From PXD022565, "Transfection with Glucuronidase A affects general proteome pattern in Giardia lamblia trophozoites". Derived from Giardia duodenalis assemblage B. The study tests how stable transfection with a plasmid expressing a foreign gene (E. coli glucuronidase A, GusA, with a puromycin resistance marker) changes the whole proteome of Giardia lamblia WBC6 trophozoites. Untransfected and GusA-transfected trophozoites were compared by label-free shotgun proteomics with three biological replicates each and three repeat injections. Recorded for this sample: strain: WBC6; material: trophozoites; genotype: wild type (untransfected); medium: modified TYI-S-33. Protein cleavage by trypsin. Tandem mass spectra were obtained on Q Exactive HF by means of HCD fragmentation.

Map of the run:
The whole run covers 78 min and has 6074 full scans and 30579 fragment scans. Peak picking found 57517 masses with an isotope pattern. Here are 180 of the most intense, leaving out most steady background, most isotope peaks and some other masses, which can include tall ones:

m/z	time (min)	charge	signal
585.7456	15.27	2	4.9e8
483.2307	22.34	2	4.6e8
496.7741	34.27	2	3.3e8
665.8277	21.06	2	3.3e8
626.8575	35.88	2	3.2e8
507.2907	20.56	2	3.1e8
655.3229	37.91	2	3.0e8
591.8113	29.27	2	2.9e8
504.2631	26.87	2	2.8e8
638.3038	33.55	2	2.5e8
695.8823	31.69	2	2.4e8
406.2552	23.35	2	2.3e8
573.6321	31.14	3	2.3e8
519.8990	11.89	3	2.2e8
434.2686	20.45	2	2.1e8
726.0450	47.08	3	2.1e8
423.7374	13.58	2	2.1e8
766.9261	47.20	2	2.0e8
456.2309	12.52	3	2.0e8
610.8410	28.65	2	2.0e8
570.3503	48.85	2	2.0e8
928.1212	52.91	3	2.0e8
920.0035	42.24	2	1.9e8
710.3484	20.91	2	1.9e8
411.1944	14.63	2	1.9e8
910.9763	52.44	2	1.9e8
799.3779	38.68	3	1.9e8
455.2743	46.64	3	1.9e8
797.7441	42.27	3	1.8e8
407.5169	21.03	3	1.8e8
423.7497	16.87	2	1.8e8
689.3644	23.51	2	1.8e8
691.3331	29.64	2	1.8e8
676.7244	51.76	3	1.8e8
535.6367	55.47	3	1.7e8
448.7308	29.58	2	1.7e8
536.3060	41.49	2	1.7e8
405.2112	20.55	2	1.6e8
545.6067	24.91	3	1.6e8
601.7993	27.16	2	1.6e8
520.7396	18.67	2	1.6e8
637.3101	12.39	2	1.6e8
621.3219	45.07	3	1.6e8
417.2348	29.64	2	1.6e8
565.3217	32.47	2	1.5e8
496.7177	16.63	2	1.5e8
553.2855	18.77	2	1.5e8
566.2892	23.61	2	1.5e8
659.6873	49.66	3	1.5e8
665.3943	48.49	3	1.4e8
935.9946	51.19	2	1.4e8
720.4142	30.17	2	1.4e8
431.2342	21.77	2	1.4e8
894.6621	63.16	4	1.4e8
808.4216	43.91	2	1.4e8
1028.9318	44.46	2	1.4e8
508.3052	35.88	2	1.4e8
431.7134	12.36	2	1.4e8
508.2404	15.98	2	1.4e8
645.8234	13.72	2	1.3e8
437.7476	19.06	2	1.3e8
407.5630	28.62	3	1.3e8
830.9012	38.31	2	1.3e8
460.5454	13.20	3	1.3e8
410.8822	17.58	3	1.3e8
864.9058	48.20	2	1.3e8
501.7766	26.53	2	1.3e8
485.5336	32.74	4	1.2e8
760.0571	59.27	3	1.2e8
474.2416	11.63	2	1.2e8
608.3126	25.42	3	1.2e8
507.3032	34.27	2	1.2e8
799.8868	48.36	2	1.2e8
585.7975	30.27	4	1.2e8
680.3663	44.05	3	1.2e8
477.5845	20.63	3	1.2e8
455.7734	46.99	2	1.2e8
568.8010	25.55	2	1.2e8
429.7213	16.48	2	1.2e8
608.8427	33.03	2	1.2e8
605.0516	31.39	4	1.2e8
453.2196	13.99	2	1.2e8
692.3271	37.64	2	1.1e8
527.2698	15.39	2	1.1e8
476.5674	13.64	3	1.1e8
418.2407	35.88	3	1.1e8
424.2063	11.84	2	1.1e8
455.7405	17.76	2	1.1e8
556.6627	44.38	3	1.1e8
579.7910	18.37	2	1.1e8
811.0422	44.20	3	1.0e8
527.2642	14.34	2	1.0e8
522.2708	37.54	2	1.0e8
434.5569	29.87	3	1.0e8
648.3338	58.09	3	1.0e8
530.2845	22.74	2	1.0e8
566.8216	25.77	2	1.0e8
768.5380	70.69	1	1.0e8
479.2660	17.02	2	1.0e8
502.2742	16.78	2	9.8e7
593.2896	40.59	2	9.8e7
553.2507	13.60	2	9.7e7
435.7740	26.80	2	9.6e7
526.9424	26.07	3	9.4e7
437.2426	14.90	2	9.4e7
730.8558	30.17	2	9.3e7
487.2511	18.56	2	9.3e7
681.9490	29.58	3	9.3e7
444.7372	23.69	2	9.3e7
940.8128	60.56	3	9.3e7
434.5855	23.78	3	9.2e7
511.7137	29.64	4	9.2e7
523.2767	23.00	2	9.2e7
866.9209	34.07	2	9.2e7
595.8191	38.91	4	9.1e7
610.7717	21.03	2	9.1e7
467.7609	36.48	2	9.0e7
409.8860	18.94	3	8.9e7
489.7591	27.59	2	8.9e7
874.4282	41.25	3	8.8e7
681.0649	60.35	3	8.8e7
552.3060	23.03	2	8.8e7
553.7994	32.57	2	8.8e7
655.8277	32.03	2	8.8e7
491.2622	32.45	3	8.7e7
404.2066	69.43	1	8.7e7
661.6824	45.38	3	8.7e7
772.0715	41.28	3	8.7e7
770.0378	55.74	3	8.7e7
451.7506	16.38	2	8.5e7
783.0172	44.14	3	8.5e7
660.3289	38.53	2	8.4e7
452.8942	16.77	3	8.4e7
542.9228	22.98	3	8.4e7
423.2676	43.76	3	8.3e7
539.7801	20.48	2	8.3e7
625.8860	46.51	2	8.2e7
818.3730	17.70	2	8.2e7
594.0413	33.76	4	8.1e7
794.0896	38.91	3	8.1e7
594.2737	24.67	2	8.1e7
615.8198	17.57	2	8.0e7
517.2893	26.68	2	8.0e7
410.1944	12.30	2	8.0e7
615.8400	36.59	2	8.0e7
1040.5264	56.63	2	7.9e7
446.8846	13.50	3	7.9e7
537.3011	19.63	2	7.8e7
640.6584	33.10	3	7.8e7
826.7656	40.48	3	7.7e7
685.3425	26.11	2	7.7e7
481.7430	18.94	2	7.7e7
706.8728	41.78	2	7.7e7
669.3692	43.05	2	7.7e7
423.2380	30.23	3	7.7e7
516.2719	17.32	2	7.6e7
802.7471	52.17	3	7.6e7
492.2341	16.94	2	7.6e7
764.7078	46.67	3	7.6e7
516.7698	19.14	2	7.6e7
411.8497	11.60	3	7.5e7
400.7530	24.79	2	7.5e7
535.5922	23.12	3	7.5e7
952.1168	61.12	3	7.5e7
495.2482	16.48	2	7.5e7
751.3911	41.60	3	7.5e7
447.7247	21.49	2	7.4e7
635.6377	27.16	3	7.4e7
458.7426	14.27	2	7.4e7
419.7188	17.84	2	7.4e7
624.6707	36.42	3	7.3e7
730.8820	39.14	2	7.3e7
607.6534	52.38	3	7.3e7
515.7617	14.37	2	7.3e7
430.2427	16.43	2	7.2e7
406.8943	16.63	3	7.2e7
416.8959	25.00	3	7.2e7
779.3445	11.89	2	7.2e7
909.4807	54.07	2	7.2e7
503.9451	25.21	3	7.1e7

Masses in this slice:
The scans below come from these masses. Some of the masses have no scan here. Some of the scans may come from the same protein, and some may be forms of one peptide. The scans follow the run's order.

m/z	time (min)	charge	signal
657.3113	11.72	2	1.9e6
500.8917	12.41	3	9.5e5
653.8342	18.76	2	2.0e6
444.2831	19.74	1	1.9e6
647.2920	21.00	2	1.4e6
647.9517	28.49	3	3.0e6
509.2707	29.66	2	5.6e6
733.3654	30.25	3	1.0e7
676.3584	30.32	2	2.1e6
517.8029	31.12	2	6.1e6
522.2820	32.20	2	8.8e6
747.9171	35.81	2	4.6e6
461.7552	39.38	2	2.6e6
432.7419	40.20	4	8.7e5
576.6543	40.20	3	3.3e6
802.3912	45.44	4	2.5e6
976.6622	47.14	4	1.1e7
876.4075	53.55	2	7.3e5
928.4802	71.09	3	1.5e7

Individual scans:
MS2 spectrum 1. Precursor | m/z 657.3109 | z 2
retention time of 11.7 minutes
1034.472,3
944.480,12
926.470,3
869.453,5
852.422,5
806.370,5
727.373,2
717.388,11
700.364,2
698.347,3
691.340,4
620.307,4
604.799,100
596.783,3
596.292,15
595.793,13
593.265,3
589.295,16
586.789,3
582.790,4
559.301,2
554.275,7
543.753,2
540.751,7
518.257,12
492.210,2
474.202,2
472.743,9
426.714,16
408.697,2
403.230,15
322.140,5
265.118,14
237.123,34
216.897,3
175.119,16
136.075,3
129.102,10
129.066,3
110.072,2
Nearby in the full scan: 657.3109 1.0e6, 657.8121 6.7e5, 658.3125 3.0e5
Assignments: no assignments
Peptide candidates: unidentified

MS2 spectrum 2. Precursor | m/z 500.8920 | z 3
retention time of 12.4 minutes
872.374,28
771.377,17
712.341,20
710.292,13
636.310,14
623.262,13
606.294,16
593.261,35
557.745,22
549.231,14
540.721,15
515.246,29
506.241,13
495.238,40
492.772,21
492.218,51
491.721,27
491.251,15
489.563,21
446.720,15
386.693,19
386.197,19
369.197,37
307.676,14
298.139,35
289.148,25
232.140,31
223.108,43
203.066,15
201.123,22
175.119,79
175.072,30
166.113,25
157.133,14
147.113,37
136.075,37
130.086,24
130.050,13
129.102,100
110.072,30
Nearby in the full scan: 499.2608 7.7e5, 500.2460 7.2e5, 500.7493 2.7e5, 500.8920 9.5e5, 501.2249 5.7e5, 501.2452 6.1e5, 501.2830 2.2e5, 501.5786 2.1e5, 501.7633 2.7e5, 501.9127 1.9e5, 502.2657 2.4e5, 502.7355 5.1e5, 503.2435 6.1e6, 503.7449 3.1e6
Assignments: [(175.119, "y1"), (232.140, "y2"), (369.197, "y3"), (712.341, "y6"), (872.374, "y7"), (557.745, "y9++"), (593.261, "y10++"), (203.066, "b2"), (491.721, "y8-H2O++"), (492.218, "y8-NH3++"), (549.231, "y9-NH3++"), (298.139, "b3-H2O"), (175.072, "a2"), (201.123, "int. SL"), (110.072, "immonium H")]
Peptide candidates:
- DSLANQC[Carbamidomethyl]NTQHGR (prob. 99%)

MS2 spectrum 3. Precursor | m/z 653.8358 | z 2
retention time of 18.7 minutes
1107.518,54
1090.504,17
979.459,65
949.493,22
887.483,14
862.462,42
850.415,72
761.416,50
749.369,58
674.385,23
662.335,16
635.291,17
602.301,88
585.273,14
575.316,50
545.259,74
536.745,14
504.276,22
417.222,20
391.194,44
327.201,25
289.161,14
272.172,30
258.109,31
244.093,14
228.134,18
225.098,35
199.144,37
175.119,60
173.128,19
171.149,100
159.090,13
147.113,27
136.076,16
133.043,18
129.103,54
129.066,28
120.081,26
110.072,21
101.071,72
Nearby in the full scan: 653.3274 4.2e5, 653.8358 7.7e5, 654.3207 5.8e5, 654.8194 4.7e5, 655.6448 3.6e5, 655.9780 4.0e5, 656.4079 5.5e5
Assignments: [(175.119, "y1"), (289.161, "y2"), (417.222, "y3"), (602.301, "y5"), (749.369, "y6"), (850.415, "y7"), (979.459, "y8"), (1107.518, "y9"), (199.144, "b2"), (327.201, "b3"), (585.273, "y5-NH3"), (545.259, "y9-H2O++"), (171.149, "a2"), (228.134, "int. VQ"), (258.109, "int. QE"), (101.071, "immonium Q"), (120.081, "immonium F")]
Peptide candidates:
- VVQETFGQQNR via the M+1 peak (prob. 99%)

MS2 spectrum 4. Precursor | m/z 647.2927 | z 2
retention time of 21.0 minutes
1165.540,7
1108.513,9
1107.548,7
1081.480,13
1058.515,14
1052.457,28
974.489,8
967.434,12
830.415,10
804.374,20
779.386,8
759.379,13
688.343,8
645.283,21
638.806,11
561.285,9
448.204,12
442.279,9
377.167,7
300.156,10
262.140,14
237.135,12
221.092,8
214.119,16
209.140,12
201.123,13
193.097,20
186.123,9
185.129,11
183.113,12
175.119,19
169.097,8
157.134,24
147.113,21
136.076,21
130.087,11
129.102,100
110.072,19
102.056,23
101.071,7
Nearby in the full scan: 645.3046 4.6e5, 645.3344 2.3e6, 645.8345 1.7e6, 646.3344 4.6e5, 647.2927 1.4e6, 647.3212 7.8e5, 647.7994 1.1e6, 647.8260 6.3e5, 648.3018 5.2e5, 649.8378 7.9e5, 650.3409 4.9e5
Assignments: [(147.113, "y1"), (129.102, "y1-H2O"), (130.087, "y1-NH3"), (102.056, "immonium E")]
Peptide candidates:
- KENGSLDEC[Carbamidomethyl]NK (prob. 60%)

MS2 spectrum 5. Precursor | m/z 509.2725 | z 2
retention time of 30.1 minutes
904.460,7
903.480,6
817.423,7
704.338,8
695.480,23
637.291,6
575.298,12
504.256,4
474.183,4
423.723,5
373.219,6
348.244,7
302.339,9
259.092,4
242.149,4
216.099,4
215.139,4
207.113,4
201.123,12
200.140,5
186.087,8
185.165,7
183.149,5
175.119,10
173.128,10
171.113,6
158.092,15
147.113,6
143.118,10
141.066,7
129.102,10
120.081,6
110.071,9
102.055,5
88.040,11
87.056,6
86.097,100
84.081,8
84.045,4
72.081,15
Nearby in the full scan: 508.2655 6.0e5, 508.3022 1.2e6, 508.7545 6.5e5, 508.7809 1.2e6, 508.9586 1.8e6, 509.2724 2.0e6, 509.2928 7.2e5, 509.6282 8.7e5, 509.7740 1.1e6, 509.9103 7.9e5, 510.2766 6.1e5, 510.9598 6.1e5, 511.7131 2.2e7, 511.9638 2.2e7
Assignments: [(175.119, "y1"), (373.219, "y3"), (504.256, "y4"), (575.298, "y5"), (704.338, "y6"), (817.423, "y7"), (904.460, "y8"), (201.123, "b2"), (158.092, "y1-NH3"), (173.128, "a2"), (84.045, "immonium E-H2O"), (86.097, "immonium L/I"), (102.055, "immonium E")]
Peptide candidates:
- ISLEAMPTR (prob. 99%)

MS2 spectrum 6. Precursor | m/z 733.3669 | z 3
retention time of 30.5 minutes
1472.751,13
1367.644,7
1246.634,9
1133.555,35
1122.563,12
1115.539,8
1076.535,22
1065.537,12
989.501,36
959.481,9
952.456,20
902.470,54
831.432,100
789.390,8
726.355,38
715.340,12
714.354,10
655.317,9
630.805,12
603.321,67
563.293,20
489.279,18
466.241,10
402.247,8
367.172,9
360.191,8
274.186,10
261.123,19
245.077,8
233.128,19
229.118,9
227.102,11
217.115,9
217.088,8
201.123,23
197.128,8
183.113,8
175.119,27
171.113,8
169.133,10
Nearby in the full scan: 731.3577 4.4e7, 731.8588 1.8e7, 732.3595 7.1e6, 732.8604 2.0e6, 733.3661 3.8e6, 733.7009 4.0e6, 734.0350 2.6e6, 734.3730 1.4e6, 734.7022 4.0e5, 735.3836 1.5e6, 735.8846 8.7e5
Assignments: [(175.119, "y1"), (274.186, "y2"), (402.247, "y3"), (489.279, "y4"), (603.321, "y5"), (831.432, "y7"), (902.470, "y8"), (989.501, "y9"), (1076.535, "y10"), (1133.555, "y11"), (1246.634, "y12"), (261.123, "b2"), (360.191, "b3"), (655.317, "b6"), (726.355, "b7"), (952.456, "b9"), (1065.537, "b10"), (1122.563, "b11"), (714.354, "y6-H2O"), (715.340, "y6-NH3"), (1115.539, "y11-H2O"), (789.390, "b16-H2O++"), (233.128, "a2"), (169.133, "int. PV-CO"), (171.113, "int. LG"), (197.128, "int. PV"), (201.123, "int. VE-CO"), (227.102, "int. PE"), (229.118, "int. VE"), (367.172, "int. SAHA"), (563.293, "int. PVSAHA")]
Peptide candidates:
- YPVSAHAPELGSSAVENSQVR (prob. 99%)

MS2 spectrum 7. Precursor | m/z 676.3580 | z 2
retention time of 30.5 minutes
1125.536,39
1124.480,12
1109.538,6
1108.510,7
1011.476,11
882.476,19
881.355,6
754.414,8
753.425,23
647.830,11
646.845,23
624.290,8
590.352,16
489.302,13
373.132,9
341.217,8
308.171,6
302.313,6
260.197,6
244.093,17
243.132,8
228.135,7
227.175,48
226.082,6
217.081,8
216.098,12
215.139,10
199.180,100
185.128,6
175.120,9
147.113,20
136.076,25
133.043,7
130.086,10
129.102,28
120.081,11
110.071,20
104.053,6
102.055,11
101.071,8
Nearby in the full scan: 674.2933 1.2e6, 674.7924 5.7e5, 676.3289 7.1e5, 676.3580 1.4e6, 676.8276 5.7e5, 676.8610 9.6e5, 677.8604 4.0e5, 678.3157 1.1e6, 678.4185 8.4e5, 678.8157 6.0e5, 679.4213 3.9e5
Assignments: [(147.113, "y1"), (260.197, "y2"), (489.302, "y4"), (590.352, "y5"), (1125.536, "y9"), (227.175, "b2"), (341.217, "b3"), (129.102, "y1-H2O"), (130.086, "y1-NH3"), (1108.510, "y9-NH3"), (199.180, "a2"), (216.098, "int. NE-CO"), (226.082, "int. NE-H2O"), (228.135, "int. LN"), (244.093, "int. NE"), (373.132, "int. NEE"), (101.071, "immonium Q"), (102.055, "immonium E"), (136.076, "immonium Y")]
Peptide candidates:
- LLNEEYTTQLK (prob. 99%)

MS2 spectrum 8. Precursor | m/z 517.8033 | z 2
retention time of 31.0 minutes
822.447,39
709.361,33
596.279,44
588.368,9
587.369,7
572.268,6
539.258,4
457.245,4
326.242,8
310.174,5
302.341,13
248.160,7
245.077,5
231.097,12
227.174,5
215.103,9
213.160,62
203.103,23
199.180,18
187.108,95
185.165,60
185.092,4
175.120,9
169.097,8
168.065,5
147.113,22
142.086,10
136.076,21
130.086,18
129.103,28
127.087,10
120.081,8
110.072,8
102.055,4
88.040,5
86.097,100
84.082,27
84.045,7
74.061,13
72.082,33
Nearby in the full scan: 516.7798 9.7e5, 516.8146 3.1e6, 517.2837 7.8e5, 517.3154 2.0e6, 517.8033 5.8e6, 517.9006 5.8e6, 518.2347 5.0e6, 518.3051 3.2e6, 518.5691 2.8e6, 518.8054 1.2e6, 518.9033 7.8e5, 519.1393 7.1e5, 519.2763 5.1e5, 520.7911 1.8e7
Assignments: [(175.120, "y1"), (539.258, "y4"), (596.279, "y5"), (709.361, "y6"), (822.447, "y7"), (213.160, "b2"), (326.242, "b3"), (185.165, "a2"), (199.180, "int. II-CO"), (227.174, "int. II"), (72.082, "immonium V"), (86.097, "immonium L/I"), (136.076, "immonium Y")]
Peptide candidates:
- IVIIGSYNR (prob. 99%)

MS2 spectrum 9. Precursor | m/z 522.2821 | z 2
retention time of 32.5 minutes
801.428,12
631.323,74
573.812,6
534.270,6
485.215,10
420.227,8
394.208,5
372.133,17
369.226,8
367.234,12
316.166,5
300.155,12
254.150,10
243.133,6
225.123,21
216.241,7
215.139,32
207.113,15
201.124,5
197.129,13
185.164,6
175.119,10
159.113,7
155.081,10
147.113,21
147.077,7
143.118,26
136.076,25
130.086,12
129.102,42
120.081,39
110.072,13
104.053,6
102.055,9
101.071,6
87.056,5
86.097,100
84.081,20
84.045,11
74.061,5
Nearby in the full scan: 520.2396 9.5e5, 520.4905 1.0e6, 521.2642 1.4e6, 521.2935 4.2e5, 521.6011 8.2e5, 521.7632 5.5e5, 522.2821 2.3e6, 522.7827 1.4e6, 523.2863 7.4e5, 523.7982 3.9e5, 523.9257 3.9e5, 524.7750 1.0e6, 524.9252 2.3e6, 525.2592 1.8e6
Assignments: [(147.113, "y1"), (420.227, "y3"), (534.270, "y4"), (631.323, "y5"), (316.166, "y5++"), (801.428, "y7"), (243.133, "b2"), (300.155, "b3"), (129.102, "y1-H2O"), (130.086, "y1-NH3"), (225.123, "b2-H2O"), (102.055, "a1"), (215.139, "a2"), (372.133, "int. PNC[Carbamidomethyl]"), (485.215, "int. IPNC[Carbamidomethyl]"), (84.045, "immonium E-H2O"), (84.081, "immonium K-NH3"), (86.097, "immonium L/I"), (87.056, "immonium N")]
Peptide candidates:
- ELGIPNC[Carbamidomethyl]IK (prob. 99%)

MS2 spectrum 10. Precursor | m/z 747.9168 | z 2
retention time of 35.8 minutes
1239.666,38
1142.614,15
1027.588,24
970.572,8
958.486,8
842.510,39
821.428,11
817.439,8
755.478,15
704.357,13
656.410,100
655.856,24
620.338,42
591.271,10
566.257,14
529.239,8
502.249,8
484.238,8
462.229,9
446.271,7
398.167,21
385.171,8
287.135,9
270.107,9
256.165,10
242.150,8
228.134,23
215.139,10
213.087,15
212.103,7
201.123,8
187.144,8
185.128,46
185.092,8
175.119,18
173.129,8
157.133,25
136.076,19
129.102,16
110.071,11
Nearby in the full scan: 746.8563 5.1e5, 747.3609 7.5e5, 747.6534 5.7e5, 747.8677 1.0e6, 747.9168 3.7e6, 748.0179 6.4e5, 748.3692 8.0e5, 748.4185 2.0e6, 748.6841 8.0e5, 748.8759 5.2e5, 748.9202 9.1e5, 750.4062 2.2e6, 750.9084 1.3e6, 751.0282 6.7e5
Assignments: [(175.119, "y1"), (446.271, "y4"), (656.410, "y6"), (755.478, "y7"), (842.510, "y8"), (970.572, "y9"), (1027.588, "y10"), (1142.614, "y11"), (1239.666, "y12"), (620.338, "y12++"), (655.856, "y13++"), (185.128, "b2"), (256.165, "b3"), (157.133, "a2"), (185.092, "int. PD-CO"), (187.144, "int. IT-CO"), (213.087, "int. PD"), (215.139, "int. IT"), (270.107, "int. PDG"), (398.167, "int. PDGQ")]
Peptide candidates:
- AIAPDGQSVPITGLR (prob. 99%)

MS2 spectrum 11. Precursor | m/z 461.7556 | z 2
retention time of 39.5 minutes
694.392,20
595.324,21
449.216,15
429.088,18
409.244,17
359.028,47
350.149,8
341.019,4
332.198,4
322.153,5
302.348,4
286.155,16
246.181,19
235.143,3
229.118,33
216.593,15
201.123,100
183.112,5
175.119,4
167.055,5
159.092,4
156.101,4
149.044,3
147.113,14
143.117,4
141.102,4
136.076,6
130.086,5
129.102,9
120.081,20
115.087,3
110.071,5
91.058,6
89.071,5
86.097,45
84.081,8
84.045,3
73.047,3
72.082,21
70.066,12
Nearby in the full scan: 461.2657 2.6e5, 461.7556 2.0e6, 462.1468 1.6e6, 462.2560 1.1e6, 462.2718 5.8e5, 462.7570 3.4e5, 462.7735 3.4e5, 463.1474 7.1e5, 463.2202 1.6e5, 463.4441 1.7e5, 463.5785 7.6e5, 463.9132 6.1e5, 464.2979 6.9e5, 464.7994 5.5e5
Assignments: [(147.113, "y1"), (246.181, "y2"), (409.244, "y3"), (595.324, "y4"), (694.392, "y5"), (229.118, "b2"), (129.102, "y1-H2O"), (130.086, "y1-NH3"), (201.123, "a2"), (286.155, "int. VW"), (322.153, "int. WY-CO"), (350.149, "int. WY"), (449.216, "int. VWY"), (72.082, "immonium V"), (84.081, "immonium K-NH3"), (86.097, "immonium L/I"), (136.076, "immonium Y"), (159.092, "immonium W")]
Peptide candidates:
- DLVWYVK (prob. 99%)

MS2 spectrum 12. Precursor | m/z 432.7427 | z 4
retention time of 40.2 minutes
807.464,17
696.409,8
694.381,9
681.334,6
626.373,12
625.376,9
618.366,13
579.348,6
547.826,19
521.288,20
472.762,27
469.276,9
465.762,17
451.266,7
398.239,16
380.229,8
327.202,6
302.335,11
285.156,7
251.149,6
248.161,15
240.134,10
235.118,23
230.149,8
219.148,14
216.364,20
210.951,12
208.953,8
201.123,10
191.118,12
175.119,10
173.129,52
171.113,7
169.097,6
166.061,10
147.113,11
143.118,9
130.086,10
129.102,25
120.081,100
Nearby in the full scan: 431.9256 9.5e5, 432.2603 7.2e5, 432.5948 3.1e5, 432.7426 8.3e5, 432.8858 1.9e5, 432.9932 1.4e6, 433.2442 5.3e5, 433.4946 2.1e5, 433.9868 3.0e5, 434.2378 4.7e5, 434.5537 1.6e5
Assignments: [(147.113, "y1"), (248.161, "y2"), (579.348, "y5"), (694.381, "y6"), (807.464, "y7"), (472.762, "y8++"), (521.288, "y9++"), (230.149, "b2"), (327.202, "b3"), (398.239, "b4"), (469.276, "b5"), (129.102, "y1-H2O"), (130.086, "y1-NH3"), (380.229, "b4-H2O"), (451.266, "b5-H2O"), (169.097, "int. PA"), (235.118, "int. PH"), (240.134, "int. PAA"), (251.149, "int. HL"), (681.334, "int. PHLDAF"), (120.081, "immonium F")]
Peptide candidates:
- KTPAAFAPHLDAFLTK (prob. 99%)

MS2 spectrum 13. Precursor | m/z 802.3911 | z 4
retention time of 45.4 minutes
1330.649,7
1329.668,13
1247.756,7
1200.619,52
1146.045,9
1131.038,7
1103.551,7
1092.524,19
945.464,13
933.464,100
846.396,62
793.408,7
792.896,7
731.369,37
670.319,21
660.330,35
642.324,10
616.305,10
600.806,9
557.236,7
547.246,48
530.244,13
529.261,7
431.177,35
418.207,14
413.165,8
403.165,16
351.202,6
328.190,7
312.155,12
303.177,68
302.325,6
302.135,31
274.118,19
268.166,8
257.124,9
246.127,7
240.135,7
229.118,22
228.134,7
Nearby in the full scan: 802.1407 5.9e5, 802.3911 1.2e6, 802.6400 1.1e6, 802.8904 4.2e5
Assignments: [(303.177, "y2"), (418.207, "y3"), (547.246, "y4"), (660.330, "y5"), (731.369, "y6"), (846.396, "y7"), (945.464, "y8"), (1092.524, "y9"), (1146.045, "y20++"), (302.135, "b3"), (431.177, "b4"), (530.244, "b5"), (1131.038, "b21++"), (642.324, "y5-H2O"), (413.165, "b4-H2O"), (228.134, "int. LN"), (229.118, "int. VE")]
Peptide candidates:
- SDVEVSALNPNIHTPHDSSIFVDAIEDQR via the M+1 peak (prob. 90%)

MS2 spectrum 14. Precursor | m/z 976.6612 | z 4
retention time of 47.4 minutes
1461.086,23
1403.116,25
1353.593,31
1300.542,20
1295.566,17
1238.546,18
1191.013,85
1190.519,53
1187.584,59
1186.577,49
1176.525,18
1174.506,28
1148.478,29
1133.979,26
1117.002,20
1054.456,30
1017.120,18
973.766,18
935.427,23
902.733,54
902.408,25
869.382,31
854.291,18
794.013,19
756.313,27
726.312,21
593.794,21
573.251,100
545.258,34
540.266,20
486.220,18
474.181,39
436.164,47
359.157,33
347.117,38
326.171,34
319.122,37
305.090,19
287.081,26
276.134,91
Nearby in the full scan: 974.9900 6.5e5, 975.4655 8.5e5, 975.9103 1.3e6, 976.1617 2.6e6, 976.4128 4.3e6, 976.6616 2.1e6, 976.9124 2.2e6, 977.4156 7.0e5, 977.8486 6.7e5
Assignments: no assignments
Peptide candidates: unknown

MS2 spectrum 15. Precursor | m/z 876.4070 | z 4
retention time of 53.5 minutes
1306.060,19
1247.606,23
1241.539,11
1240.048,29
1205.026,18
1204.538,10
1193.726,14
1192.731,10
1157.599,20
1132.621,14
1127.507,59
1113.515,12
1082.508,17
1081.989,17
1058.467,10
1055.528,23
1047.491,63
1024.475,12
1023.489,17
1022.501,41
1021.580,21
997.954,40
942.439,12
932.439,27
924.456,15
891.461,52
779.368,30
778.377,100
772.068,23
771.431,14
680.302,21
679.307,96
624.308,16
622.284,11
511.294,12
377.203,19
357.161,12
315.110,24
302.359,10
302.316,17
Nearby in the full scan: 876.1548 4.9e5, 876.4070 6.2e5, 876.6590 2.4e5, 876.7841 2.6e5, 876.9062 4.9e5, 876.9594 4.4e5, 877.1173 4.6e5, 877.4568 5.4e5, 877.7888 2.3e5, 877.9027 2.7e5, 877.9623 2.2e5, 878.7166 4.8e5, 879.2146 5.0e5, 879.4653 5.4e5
Assignments: [(377.203, "y3"), (622.284, "y5"), (679.307, "y6"), (778.377, "y7"), (891.461, "y8"), (1022.501, "y9"), (1247.606, "y12"), (624.308, "y12++"), (942.439, "b8"), (1055.528, "b9"), (932.439, "b17++"), (997.954, "b18++"), (1047.491, "b19++"), (1127.507, "b20++"), (1204.538, "b22++"), (1240.048, "b23++"), (315.110, "int. C[Carbamidomethyl]PG"), (357.161, "int. VC[Carbamidomethyl]P")]
Peptide candidates:
- ATDWLFAHLPAC[Carbamidomethyl]AGHSQMVC[Carbamidomethyl]PGAMLVGNMTEK via the M+2 peak (prob. 90%)

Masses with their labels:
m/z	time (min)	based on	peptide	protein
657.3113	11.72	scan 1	unknown	-
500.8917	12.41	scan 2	DSLANQC[Carbamidomethyl]NTQHGR	-
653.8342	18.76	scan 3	VVQETFGQQNR via the M+1 peak	Enkurin domain-containing protein (A0A132NRC0)
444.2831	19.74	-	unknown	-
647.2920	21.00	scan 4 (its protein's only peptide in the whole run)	KENGSLDEC[Carbamidomethyl]NK (uncertain)	Protein 21.1 (A0A132NND8), if the peptide is right (rests on one peptide)
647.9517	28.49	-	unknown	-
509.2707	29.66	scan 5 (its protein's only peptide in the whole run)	ISLEAMPTR	Putative Dpy-30 motif protein (A0A132P1E5) (rests on one peptide)
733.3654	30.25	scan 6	YPVSAHAPELGSSAVENSQVR	-
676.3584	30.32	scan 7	LLNEEYTTQLK	Enkurin domain-containing protein (A0A132NRC0)
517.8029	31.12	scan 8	IVIIGSYNR	Ribokinase (A0A132NVV6)
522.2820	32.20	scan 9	ELGIPNC[Carbamidomethyl]IK	Ribokinase (A0A132NVV6)
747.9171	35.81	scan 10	AIAPDGQSVPITGLR	Enkurin domain-containing protein (A0A132NRC0)
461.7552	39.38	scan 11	DLVWYVK	Ribokinase (A0A132NVV6)
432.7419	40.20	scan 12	KTPAAFAPHLDAFLTK	-
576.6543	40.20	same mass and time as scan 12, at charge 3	KTPAAFAPHLDAFLTK	-
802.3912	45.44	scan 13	SDVEVSALNPNIHTPHDSSIFVDAIEDQR via the M+1 peak	-
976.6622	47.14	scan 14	unknown	-
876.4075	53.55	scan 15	ATDWLFAHLPAC[Carbamidomethyl]AGHSQMVC[Carbamidomethyl]PGAMLVGNMTEK via the M+2 peak	-
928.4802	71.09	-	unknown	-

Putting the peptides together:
- Scans 3, 7 and 10: 3 peptides of Enkurin domain-containing protein (QR46_3374, A0A132NRC0). These scans cover residues 263-277 and 368-389 of its 417 residues.
- Scans 8, 9 and 11: 3 peptides of Ribokinase (QR46_1820, A0A132NVV6). These scans cover residues 31-46 and 105-113 of its 366 residues.